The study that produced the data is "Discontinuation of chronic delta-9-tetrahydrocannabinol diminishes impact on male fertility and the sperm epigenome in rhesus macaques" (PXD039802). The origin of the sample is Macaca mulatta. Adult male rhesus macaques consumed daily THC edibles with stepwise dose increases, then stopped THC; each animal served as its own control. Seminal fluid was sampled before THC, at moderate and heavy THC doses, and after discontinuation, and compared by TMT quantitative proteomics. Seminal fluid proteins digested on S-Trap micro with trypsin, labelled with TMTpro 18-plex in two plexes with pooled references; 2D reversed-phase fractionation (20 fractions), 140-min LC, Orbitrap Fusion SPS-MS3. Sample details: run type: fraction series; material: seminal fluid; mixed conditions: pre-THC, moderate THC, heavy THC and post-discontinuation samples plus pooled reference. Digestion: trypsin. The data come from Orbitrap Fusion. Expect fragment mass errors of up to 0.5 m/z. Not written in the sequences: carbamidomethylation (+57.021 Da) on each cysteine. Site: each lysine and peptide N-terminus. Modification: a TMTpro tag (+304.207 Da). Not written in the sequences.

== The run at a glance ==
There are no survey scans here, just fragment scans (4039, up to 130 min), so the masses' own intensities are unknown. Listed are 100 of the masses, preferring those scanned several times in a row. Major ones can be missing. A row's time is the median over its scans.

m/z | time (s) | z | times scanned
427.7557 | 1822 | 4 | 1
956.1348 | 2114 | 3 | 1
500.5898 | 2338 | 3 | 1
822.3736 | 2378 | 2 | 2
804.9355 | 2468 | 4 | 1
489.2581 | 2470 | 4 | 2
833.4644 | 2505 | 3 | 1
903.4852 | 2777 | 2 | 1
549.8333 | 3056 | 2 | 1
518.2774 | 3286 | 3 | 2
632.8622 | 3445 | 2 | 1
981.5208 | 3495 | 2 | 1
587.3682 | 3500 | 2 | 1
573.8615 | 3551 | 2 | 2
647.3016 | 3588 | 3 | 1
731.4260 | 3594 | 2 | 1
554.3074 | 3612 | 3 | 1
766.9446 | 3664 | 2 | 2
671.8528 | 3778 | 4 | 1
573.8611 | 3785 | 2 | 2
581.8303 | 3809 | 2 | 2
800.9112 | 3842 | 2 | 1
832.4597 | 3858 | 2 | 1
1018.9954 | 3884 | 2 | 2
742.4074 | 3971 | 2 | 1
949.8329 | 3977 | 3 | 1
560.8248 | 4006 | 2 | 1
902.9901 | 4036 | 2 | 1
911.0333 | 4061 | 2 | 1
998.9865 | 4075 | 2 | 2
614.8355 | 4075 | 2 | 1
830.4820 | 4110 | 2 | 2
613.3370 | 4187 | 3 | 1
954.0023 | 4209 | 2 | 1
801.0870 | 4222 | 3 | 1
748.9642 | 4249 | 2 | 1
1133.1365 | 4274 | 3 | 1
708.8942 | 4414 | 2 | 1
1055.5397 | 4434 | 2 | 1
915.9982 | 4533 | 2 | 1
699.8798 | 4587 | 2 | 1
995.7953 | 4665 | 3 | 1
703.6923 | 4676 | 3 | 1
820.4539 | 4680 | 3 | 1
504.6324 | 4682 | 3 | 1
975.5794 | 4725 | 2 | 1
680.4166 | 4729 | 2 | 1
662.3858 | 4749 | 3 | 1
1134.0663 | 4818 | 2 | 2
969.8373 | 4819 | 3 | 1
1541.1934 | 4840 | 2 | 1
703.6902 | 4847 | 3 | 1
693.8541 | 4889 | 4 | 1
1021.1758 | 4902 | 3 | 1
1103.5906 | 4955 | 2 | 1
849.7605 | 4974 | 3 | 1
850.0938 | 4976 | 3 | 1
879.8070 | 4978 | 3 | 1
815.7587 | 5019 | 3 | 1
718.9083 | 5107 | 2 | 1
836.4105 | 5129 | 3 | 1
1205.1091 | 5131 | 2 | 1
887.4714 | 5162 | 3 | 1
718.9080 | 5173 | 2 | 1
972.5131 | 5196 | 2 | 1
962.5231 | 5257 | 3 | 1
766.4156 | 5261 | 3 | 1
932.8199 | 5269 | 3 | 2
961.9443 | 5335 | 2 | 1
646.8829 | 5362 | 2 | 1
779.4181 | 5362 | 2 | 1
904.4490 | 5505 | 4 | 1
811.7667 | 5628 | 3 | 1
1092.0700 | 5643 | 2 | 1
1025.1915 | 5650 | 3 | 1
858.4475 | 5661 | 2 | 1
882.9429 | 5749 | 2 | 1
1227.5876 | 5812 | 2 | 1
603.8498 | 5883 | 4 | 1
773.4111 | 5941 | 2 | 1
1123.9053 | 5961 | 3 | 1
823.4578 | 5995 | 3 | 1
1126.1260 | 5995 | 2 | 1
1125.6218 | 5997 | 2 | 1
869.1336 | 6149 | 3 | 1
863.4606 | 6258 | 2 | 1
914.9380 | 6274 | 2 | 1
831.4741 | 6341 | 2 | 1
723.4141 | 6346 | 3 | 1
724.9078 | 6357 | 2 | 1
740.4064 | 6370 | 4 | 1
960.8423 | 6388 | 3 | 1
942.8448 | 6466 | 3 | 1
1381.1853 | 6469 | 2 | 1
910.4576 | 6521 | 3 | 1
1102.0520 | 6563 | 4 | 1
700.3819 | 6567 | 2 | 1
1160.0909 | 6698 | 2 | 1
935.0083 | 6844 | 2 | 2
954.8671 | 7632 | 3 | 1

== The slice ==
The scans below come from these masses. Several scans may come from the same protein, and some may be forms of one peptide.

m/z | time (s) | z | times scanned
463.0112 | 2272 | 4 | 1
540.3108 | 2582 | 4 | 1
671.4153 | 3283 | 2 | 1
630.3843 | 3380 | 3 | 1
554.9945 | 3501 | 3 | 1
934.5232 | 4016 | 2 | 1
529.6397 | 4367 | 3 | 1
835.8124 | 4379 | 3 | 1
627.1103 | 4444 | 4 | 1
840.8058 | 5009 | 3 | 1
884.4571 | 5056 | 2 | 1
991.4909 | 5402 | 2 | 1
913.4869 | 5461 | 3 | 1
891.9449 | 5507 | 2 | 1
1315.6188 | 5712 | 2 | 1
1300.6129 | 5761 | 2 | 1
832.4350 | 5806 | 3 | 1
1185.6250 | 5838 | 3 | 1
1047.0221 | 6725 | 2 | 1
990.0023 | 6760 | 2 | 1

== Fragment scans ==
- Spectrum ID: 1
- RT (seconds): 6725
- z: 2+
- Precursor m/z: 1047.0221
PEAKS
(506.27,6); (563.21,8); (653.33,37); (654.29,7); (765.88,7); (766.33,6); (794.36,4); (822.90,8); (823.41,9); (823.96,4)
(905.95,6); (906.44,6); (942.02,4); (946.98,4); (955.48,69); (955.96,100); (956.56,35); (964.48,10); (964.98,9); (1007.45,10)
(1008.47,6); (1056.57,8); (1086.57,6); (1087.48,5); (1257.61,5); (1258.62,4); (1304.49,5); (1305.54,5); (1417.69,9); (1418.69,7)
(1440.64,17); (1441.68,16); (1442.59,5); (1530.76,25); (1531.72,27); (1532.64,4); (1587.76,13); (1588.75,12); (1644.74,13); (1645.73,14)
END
Fragment ions: 506.27 y_5 | 563.21 y_6 | 653.33 b_3 | 654.29 b_3 isotope | 1007.45 b_6 | 1008.47 b_6 isotope | 1304.49 b_9 | 1305.54 b_9 isotope | 1417.69 b_10 | 1418.69 b_10 isotope | 1440.64 y_14 | 1441.68 y_14 isotope | 1530.76 b_11 | 1531.72 b_11 isotope | 1587.76 b_12 | 1588.75 b_12 isotope | 1644.74 b_13 | 1645.73 b_13 isotope
Potential peptides:
1) STCPPCPAELLGGPSVF, probability 0.90
Protein: Ig-like domain-containing protein (F7HL06)

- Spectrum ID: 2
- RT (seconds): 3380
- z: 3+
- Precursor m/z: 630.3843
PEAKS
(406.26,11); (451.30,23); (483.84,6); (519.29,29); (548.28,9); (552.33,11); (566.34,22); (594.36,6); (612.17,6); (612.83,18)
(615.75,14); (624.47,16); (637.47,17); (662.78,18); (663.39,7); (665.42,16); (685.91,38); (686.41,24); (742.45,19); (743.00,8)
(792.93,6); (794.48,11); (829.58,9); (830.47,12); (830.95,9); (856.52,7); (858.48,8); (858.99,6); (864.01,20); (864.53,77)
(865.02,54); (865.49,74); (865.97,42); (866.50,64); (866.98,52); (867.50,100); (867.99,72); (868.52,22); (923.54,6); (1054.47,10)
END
Fragment ions: 406.26 b_1 | 451.30 y_1 | 483.84 b_6²⁺ | 519.29 b_2 | 548.28 b_7²⁺ | 552.33 y_2 | 612.83 b_8²⁺ | 624.47 p-H2O³⁺ | 637.47 y_8²⁺ | 665.42 y_3 | 685.91 y_9²⁺ | 742.45 y_10²⁺ | 794.48 y_4 | 923.54 y_5
Potential peptides:
1) TLPPPREELTK, probability 0.99
Protein: Ig-like domain-containing protein (F7HL06)

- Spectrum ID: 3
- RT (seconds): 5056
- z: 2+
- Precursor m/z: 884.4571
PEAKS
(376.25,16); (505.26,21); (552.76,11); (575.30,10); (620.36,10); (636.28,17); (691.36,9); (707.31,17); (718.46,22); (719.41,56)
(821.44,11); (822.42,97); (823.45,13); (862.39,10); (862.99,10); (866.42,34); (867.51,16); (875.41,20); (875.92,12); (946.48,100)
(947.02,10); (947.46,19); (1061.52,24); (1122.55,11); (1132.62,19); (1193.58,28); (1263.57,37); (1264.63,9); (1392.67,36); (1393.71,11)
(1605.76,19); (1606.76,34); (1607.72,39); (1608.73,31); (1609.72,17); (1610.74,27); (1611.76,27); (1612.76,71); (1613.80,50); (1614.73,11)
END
Fragment ions: 376.25 b_1 | 505.26 b_2 | 575.30 y_4 | 636.28 b_3 | 707.31 b_4 | 822.42 b_5 | 823.45 b_5 isotope | 875.41 p-H2O²⁺ | 946.48 y_8 | 1061.52 y_9 | 1122.55 b_8 | 1132.62 y_10 | 1193.58 b_9 | 1263.57 y_11 | 1264.63 y_11 isotope | 1392.67 y_12 | 1393.71 y_12 isotope
Potential peptides:
1) AEMADQTAAWLTR, probability 0.99
Protein: Complement C4-B preproprotein (C4B, H9YW54)

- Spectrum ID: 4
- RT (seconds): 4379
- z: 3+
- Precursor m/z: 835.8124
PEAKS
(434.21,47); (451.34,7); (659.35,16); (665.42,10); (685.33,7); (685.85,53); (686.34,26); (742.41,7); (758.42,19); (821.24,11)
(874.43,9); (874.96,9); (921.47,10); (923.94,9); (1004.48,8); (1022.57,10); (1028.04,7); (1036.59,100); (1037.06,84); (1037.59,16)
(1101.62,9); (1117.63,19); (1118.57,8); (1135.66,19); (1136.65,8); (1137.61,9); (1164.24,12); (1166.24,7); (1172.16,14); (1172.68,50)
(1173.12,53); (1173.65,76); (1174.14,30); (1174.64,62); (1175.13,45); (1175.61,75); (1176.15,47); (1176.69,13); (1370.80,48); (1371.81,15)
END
Against scan 2, the neutral mass is about 616.28 Da heavier. Recurring here: scan 2's y_1, y_3, y_9²⁺ and y_10²⁺. Moved by the same mass: scan 2's b_1 to 1022.57 (b_6 here), b_2 to 1135.66 (b_7 here).
Fragment ions: 434.21 b_1 | 451.34 y_1 | 659.35 b_3 | 665.42 y_3 | 685.85 y_9²⁺ | 742.41 y_10²⁺ | 758.42 b_4 | 874.96 y_12²⁺ | 921.47 b_5 | 923.94 y_13²⁺ | 1004.48 b_6-H2O | 1022.57 b_6 | 1036.59 y_15²⁺ | 1117.63 b_7-H2O | 1135.66 b_7 | 1136.65 b_7 isotope | 1176.69 y_7 | 1370.80 y_9 | 1371.81 y_9 isotope
Potential peptides:
1) EPQVYTLPPPREELTK, probability 0.99
Protein: Ig-like domain-containing protein (F7HL06)

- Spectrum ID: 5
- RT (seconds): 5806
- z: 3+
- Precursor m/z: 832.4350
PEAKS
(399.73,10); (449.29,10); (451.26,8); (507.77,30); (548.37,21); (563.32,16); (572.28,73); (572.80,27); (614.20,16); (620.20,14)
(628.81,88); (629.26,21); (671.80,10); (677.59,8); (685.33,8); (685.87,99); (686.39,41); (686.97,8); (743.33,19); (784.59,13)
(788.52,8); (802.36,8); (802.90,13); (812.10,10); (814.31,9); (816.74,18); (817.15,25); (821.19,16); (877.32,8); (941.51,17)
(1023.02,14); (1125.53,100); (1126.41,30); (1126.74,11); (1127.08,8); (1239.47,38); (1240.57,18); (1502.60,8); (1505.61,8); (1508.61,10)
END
Fragment ions: 451.26 y_3 | 507.77 b_7²⁺ | 563.32 y_8²⁺ or b_8-H2O²⁺ | 572.28 b_8²⁺ | 614.20 y_4 | 620.20 y_9²⁺ or b_9-H2O²⁺ | 628.81 b_9²⁺ | 685.87 b_10²⁺ | 743.33 y_5 | 788.52 a_5 | 877.32 b_13²⁺ | 941.51 b_14²⁺ | 1023.02 b_15²⁺ | 1125.53 y_8 | 1126.41 y_8 isotope | 1239.47 y_9 | 1240.57 y_9 isotope
Potential peptides:
1) THTATVVELNPWVEYEFR, probability 0.90
Protein: Contactin 3 (CNTN3, F7HRQ9)

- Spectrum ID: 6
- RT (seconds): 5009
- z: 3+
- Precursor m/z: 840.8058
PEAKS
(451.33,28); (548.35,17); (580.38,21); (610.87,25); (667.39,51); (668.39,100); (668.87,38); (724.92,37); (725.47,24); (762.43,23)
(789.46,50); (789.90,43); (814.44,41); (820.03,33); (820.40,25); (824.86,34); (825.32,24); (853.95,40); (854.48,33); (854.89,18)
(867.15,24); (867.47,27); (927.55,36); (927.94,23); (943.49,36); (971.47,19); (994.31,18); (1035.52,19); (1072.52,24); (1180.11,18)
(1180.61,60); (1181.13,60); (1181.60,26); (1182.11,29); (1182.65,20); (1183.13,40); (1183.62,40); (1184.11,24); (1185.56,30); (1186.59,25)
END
Fragment ions: 451.33 y_1 | 580.38 y_2 | 610.87 b_6²⁺ | 667.39 y_3 | 668.39 b_7²⁺ | 724.92 b_8²⁺ | 789.46 b_9²⁺ | 814.44 y_4 | 853.95 b_10²⁺ | 927.55 b_11²⁺ | 943.49 y_5 | 971.47 b_12²⁺ | 1035.52 b_13²⁺ | 1072.52 y_6 | 1185.56 y_7 | 1186.59 y_7 isotope
Potential peptides:
1) GKPTVEDLEEFSEK, probability 0.99
Protein: Hyaluronidase (EGK_14090, A0A8J8Y560)

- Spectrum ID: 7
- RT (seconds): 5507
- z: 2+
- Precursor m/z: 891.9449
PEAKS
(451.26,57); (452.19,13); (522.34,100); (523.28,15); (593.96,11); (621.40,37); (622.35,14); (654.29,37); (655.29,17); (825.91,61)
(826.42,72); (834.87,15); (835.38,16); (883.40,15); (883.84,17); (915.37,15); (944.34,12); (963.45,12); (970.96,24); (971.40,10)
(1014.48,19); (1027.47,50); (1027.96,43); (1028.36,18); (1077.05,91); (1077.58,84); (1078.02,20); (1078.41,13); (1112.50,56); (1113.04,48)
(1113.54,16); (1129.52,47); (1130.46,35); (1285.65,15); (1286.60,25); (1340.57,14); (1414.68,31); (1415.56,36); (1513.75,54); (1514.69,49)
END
Fragment ions: 654.29 y_6 | 655.29 y_6 isotope | 825.91 b_11²⁺ | 915.37 b_4 | 1014.48 b_5 | 1112.50 b_6-NH3 | 1129.52 b_6 | 1130.46 b_6 isotope | 1285.65 b_8 | 1414.68 b_9 | 1513.75 b_10 | 1514.69 b_10 isotope
Potential peptides:
1) FNWYVDGVEVHN, probability 0.99
Protein: Ig-like domain-containing protein (F7HL06)

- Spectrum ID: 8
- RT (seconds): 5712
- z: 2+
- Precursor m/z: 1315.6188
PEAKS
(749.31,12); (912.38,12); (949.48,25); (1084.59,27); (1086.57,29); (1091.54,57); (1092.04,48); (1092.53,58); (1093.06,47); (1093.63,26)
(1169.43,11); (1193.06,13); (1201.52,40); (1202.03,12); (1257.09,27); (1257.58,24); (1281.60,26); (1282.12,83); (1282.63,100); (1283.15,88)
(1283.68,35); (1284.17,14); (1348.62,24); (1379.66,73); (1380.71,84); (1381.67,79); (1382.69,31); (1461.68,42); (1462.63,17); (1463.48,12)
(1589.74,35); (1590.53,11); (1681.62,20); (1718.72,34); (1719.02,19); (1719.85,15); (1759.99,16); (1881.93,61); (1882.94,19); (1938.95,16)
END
Fragment ions: 749.31 y_7 | 912.38 y_8 | 949.48 b_6 | 1084.59 b_16²⁺ | 1086.57 b_7 | 1092.53 y_18²⁺ | 1169.43 y_10 | 1193.06 b_18²⁺ | 1201.52 b_8 | 1257.09 b_19²⁺ | 1282.63 y_11 | 1348.62 b_9 | 1461.68 b_10 | 1462.63 b_10 isotope | 1589.74 b_11 | 1681.62 y_14 | 1718.72 b_12 | 1881.93 b_13 | 1882.94 b_13 isotope | 1938.95 b_14
Potential peptides:
1) AACTQLHDFLQEYGTQGCQV, probability 0.99
Protein: a variant or close relative of Complement C4-B preproprotein (C4B, H9YW54)

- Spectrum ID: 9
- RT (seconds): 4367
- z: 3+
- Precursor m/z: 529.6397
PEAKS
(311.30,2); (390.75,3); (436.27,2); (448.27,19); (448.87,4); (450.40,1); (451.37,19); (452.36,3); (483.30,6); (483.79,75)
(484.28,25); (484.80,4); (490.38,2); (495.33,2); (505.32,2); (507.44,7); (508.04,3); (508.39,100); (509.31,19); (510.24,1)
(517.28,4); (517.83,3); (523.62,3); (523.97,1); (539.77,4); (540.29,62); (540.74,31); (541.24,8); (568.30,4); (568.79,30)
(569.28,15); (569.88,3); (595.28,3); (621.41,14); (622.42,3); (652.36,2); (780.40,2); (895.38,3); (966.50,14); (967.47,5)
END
Fragment ions: 390.75 b_4²⁺ | 448.27 b_5²⁺ | 451.37 y_1 | 452.36 y_1 isotope | 483.79 b_6²⁺ | 490.38 y_2-H2O | 505.32 b_2 | 508.39 y_2 | 509.31 y_2 isotope | 540.29 b_7²⁺ | 568.79 b_8²⁺ | 621.41 y_3 | 622.42 y_3 isotope | 652.36 b_3 | 780.40 b_4 | 895.38 b_5 | 966.50 b_6 | 967.47 b_6 isotope
Potential peptides:
1) AEFQDALGK, probability 0.99
Protein: Complement C4-B preproprotein (C4B, H9YW54)

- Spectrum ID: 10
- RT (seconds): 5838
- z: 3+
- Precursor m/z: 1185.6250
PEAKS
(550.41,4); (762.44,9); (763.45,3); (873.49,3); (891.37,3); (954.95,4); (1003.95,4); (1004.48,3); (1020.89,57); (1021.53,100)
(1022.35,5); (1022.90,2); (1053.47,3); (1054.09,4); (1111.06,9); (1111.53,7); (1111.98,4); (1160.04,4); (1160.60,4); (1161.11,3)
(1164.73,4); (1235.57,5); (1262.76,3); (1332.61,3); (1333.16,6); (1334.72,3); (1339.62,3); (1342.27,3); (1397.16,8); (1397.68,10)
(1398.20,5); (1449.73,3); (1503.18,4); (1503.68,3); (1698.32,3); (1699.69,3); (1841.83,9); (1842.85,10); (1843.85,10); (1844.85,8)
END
Fragment ions: 550.41 y_2 | 762.44 y_4 | 763.45 y_4 isotope | 873.49 y_5-H2O | 891.37 y_5 | 1003.95 b_15²⁺ | 1020.89 y_6 | 1053.47 b_16²⁺ | 1111.06 b_17²⁺ | 1160.60 b_18²⁺ | 1235.57 y_8 | 1332.61 b_21²⁺ | 1334.72 y_9 | 1397.68 b_22²⁺ | 1449.73 y_10 | 1503.18 b_24²⁺
Potential peptides:
1) DTLMISRTPEVTCVVVDVSQEEPDVK, probability 0.99
Protein: Ig-like domain-containing protein (F7HL06)

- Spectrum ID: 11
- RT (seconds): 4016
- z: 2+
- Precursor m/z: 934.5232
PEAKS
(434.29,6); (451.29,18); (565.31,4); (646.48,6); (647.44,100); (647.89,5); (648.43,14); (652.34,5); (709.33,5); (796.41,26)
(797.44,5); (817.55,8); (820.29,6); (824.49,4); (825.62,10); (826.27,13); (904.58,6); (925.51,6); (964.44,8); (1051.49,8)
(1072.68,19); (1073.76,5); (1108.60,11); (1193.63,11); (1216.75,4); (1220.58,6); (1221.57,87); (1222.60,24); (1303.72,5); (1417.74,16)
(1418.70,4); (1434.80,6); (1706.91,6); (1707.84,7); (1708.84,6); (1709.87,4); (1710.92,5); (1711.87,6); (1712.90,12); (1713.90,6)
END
Fragment ions: 451.29 y_1 | 565.31 b_2 | 647.44 y_3 | 652.34 b_3 | 709.33 b_4 | 796.41 b_5 | 797.44 b_5 isotope | 817.55 y_5 | 904.58 y_6 | 925.51 p-H2O²⁺ | 964.44 b_7 | 1051.49 b_8 | 1072.68 y_8 | 1073.76 y_8 isotope | 1108.60 b_9 | 1193.63 a_10 | 1216.75 y_10 | 1221.57 b_10 | 1222.60 b_10 isotope | 1303.72 y_11 | 1417.74 b_12 | 1418.70 b_12 isotope | 1434.80 y_12
Potential peptides:
1) EMSGSPASGIPVK, probability 0.99
Protein: Complement C4-B preproprotein (C4B, H9YW54)

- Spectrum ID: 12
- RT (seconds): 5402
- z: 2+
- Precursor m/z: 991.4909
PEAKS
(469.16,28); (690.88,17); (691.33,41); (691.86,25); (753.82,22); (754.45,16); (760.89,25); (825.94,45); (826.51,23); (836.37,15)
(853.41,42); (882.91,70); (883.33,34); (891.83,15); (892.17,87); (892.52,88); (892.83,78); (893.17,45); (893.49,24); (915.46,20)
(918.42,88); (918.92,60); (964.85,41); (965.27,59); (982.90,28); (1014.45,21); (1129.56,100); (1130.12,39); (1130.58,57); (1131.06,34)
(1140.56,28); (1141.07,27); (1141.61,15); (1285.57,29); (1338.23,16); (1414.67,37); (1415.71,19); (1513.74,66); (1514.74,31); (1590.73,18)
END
Against scan 7, this peptide measures about 199.09 Da heavier. Shared peaks include that scan's b_4, b_5, b_6, b_8, b_9, b_10 and b_11²⁺. Moved by the same mass: scan 7's y_6 to 853.41 (y_8 here).
Fragment ions: 469.16 y_4 | 825.94 b_11²⁺ | 836.37 y_8-NH3 | 853.41 y_8 | 882.91 b_12²⁺ | 915.46 b_4 | 918.42 b_13²⁺ | 1014.45 b_5 | 1129.56 b_6 | 1285.57 b_8 | 1414.67 b_9 | 1415.71 b_9 isotope | 1513.74 b_10 | 1514.74 b_10 isotope
Potential peptides:
1) FNWYVDGVEVHNAQ, probability 0.99
Protein: Ig-like domain-containing protein (F7HL06)

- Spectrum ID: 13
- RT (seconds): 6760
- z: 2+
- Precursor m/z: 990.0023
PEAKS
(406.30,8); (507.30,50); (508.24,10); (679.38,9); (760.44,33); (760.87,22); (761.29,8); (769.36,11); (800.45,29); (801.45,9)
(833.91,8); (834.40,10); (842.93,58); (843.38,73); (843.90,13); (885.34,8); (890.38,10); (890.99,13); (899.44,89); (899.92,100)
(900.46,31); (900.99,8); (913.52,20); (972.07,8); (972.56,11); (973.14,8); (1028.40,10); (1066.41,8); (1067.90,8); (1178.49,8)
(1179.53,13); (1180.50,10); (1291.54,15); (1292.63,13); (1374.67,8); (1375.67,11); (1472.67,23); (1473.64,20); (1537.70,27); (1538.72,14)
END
Fragment ions: 406.30 b_1 | 507.30 b_2 | 508.24 b_2 isotope | 800.45 b_5 | 801.45 b_5 isotope | 913.52 b_6 | 1066.41 y_9 | 1179.53 y_10 | 1180.50 y_10 isotope | 1374.67 b_11 | 1375.67 y_12 | 1472.67 y_13 | 1473.64 y_13 isotope | 1537.70 b_12 | 1538.72 b_12 isotope
Potential peptides:
1) TTPPVLDSDGSYFLY, probability 0.99
Protein: Ig-like domain-containing protein (F7HL06)

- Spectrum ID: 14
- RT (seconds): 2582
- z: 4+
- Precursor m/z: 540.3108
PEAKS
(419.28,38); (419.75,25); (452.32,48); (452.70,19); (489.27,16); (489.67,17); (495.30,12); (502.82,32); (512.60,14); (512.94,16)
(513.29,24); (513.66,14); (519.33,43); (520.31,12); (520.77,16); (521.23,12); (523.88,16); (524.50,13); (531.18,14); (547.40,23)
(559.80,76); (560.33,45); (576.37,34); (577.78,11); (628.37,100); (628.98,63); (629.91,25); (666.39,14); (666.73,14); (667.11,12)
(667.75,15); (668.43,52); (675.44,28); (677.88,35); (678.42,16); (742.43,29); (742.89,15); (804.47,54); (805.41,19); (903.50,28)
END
Fragment ions: 419.28 y_8³⁺ | 452.32 y_9³⁺ or b_6²⁺ | 502.82 y_6²⁺ | 519.33 b_2 | 520.31 b_2 isotope | 520.77 b_7²⁺ | 559.80 y_7²⁺ | 576.37 b_3 | 577.78 b_8²⁺ | 628.37 y_8²⁺ | 675.44 b_4 | 742.43 y_10²⁺ | 804.47 b_5 | 805.41 b_5 isotope | 903.50 b_6
Potential peptides:
1) VDGVEVHNAQTKPR, probability 0.99
Protein: Ig-like domain-containing protein (F7HL06)

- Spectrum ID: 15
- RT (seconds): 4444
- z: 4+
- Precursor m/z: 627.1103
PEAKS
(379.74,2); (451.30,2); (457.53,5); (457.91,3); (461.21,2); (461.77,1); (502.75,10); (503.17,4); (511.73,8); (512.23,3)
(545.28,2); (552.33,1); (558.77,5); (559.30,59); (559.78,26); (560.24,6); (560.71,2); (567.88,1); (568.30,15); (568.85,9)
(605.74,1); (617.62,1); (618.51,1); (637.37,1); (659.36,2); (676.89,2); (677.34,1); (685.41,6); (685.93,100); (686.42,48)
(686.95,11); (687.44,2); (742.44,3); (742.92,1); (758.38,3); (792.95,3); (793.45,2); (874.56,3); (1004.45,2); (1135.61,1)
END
The same neutral mass as scan 4, in a different charge state. Shared peaks include that scan's b_4, y_1, y_9²⁺, y_10²⁺ and y_12²⁺.
Fragment ions: 451.30 y_1 | 457.91 y_9³⁺ | 503.17 a_2 | 511.73 b_6²⁺ | 568.30 b_7²⁺ | 685.93 y_9²⁺ | 742.44 y_10²⁺ | 758.38 b_4 | 792.95 y_11²⁺ | 874.56 y_12²⁺
Potential peptides:
1) EPQVYTLPPPREELTK, probability 0.99
Protein: Ig-like domain-containing protein (F7HL06)

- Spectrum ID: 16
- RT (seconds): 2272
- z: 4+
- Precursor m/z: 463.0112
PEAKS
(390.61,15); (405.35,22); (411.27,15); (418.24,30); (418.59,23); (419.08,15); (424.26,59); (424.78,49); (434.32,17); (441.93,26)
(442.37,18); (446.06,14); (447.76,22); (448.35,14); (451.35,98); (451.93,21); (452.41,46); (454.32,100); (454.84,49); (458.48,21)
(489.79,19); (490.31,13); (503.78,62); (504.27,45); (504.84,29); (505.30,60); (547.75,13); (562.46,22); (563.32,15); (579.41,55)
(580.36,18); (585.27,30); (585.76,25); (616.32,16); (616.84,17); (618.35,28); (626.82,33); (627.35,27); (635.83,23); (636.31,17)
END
Fragment ions: 434.32 b_1 or y_1-NH3 | 451.35 y_1 | 503.78 b_6²⁺ | 505.30 b_2 | 579.41 y_2 | 580.36 y_2 isotope | 585.27 b_7²⁺ | 616.32 y_7²⁺ | 618.35 b_3 | 635.83 b_8²⁺
Potential peptides:
1) EALHNHYTQK, probability 0.99
Protein: Ig-like domain-containing protein (F7HL06)

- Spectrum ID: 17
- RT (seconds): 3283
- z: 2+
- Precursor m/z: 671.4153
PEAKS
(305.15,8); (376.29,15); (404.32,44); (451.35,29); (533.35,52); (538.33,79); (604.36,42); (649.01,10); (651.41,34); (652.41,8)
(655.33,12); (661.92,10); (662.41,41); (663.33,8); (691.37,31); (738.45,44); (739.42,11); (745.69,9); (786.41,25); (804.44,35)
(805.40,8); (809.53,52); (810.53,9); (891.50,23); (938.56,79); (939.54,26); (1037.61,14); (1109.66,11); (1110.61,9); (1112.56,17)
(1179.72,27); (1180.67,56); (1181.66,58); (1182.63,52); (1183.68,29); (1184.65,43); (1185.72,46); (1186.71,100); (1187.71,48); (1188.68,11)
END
Fragment ions: 376.29 a_1 | 404.32 b_1 | 451.35 y_1 | 533.35 b_2 | 538.33 y_2 | 604.36 b_3 | 651.41 y_3 | 652.41 y_3 isotope | 662.41 p-H2O²⁺ | 691.37 b_4 | 738.45 y_4 | 739.42 y_4 isotope | 786.41 b_5-H2O | 804.44 b_5 | 805.40 b_5 isotope | 809.53 y_5 | 810.53 y_5 isotope | 891.50 b_6 | 938.56 y_6 | 939.54 y_6 isotope
Potential peptides:
1) VEASISK, probability 0.99
Protein: Complement C4-B preproprotein (C4B, H9YW54)

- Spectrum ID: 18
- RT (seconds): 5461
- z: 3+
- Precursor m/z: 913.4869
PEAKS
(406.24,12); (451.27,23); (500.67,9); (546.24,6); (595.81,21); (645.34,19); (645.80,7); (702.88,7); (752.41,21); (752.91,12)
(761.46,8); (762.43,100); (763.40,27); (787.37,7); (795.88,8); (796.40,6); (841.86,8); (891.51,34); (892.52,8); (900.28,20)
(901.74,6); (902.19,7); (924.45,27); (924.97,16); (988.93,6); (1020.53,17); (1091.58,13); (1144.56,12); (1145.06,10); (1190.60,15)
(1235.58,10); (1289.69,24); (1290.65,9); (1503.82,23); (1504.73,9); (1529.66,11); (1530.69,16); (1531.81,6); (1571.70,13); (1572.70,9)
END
Compared with scan 10, the neutral mass is about 816.41 Da lighter. Recurring here: scan 10's y_4, y_5, y_6 and y_8. Moved by the same mass, divided by the ion's charge: that scan's b_15²⁺ to 595.81 (b_8²⁺ here), b_16²⁺ to 645.34 (b_9²⁺ here), b_17²⁺ to 702.88 (b_10²⁺ here), b_18²⁺ to 752.41 (b_11²⁺ here), b_21²⁺ to 924.45 (b_14²⁺ here).
Fragment ions: 406.24 b_1 | 451.27 y_1 | 546.24 b_7²⁺ | 595.81 b_8²⁺ | 645.34 b_9²⁺ | 702.88 b_10²⁺ | 752.41 b_11²⁺ | 762.43 y_4 | 763.40 y_4 isotope | 795.88 b_12²⁺ | 891.51 y_5 | 892.52 y_5 isotope | 924.45 b_14²⁺ | 988.93 b_15²⁺ | 1020.53 y_6 | 1091.58 b_7 | 1144.56 b_18²⁺ | 1190.60 b_8 | 1235.58 y_8 | 1289.69 b_9 | 1290.65 b_9 isotope | 1503.82 b_11 | 1504.73 b_11 isotope
Potential peptides:
1) TPEVTCVVVDVSQEEPDVK, probability 0.99
Protein: Ig-like domain-containing protein (F7HL06)

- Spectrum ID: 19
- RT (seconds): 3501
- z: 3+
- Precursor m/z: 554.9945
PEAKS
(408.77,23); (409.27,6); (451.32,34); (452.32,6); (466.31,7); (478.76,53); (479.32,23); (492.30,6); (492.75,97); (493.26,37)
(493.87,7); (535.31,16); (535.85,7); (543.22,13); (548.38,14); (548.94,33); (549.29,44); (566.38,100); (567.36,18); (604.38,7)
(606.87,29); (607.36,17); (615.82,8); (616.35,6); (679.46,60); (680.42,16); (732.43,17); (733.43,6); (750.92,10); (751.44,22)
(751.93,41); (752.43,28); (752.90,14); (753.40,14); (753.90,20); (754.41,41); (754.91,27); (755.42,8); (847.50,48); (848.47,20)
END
Fragment ions: 408.77 y_4²⁺ | 451.32 y_1 | 452.32 y_1 isotope | 466.31 y_5²⁺ | 492.75 b_6²⁺ | 548.38 y_2-H2O | 566.38 y_2 | 567.36 y_2 isotope | 604.38 b_3 | 606.87 b_8²⁺ | 679.46 y_3 | 680.42 y_3 isotope | 732.43 b_4 | 733.43 b_4 isotope | 847.50 b_5 | 848.47 b_5 isotope
Potential peptides:
1) VSLQDHLDK, probability 0.99
Protein: Hyaluronidase (EGK_14090, A0A8J8Y560)

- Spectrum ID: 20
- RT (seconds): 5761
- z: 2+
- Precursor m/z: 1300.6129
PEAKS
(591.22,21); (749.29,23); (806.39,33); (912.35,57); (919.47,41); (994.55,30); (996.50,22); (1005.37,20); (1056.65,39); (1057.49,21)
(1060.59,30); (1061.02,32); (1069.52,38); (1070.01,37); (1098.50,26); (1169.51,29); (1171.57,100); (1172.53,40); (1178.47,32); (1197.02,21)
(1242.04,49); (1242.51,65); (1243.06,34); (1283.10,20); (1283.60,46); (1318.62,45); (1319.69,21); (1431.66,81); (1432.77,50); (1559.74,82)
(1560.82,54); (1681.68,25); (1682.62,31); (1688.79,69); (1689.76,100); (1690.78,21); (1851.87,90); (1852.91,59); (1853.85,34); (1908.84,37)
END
Fragment ions: 591.22 y_5 | 749.29 y_7 | 806.39 b_5 | 912.35 y_8 | 919.47 b_6 | 996.50 b_15-H2O²⁺ | 1005.37 b_15²⁺ | 1056.65 b_7 | 1057.49 b_7 isotope | 1060.59 b_16-H2O²⁺ | 1069.52 b_16²⁺ | 1098.50 b_17²⁺ | 1169.51 y_10 | 1171.57 b_8 | 1172.53 b_8 isotope | 1242.04 b_19²⁺ | 1318.62 b_9 | 1319.69 b_9 isotope | 1431.66 b_10 | 1432.77 b_10 isotope | 1559.74 b_11 | 1560.82 b_11 isotope | 1681.68 y_14 | 1682.62 y_14 isotope | 1688.79 b_12 | 1851.87 b_13 | 1852.91 b_13 isotope | 1908.84 b_14
Potential peptides:
1) AACAQLHDFLQEYGTQGCQV, probability 0.99
Protein: Complement C4-B preproprotein (C4B, H9YW54)

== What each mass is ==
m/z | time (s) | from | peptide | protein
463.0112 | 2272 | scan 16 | EALHNHYTQK | Ig-like domain-containing protein (F7HL06)
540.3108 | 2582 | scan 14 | VDGVEVHNAQTKPR | Ig-like domain-containing protein (F7HL06)
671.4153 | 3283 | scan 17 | VEASISK | C4B
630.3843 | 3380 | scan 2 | TLPPPREELTK | Ig-like domain-containing protein (F7HL06)
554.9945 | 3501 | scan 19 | VSLQDHLDK | Hyaluronidase (A0A8J8Y560)
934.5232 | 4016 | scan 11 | EMSGSPASGIPVK | C4B
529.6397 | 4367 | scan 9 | AEFQDALGK | C4B
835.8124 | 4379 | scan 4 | EPQVYTLPPPREELTK | Ig-like domain-containing protein (F7HL06)
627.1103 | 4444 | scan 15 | EPQVYTLPPPREELTK | Ig-like domain-containing protein (F7HL06)
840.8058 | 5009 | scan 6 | GKPTVEDLEEFSEK | Hyaluronidase (A0A8J8Y560)
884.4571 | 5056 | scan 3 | AEMADQTAAWLTR | C4B
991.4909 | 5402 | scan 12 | FNWYVDGVEVHNAQ | Ig-like domain-containing protein (F7HL06)
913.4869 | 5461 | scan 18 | TPEVTCVVVDVSQEEPDVK | Ig-like domain-containing protein (F7HL06)
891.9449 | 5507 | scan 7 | FNWYVDGVEVHN | Ig-like domain-containing protein (F7HL06)
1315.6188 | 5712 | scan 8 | AACTQLHDFLQEYGTQGCQV | a variant or close relative of C4B
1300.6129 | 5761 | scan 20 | AACAQLHDFLQEYGTQGCQV | C4B
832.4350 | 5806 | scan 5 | THTATVVELNPWVEYEFR | CNTN3
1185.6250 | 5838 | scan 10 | DTLMISRTPEVTCVVVDVSQEEPDVK | Ig-like domain-containing protein (F7HL06)
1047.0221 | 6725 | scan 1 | STCPPCPAELLGGPSVF | Ig-like domain-containing protein (F7HL06)
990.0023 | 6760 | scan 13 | TTPPVLDSDGSYFLY | Ig-like domain-containing protein (F7HL06)

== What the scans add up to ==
- Scans 1, 2, 4, 7, 10, 12, 13, 14, 15, 16 and 18: 10 peptides of Ig-like domain-containing protein (F7HL06). These scans cover residues 142-158, 166-209, 262-277, 310-324 and 347-356 of its 438 residues.
- Scans 3, 8, 9, 11, 17 and 20: 6 peptides of Complement C4-B preproprotein (C4B, H9YW54) or of its close relatives.
- Scans 6 and 19: 2 peptides of Hyaluronidase (EGK_14090, A0A8J8Y560). These scans cover residues 118-126 and 419-432 of its 512 residues.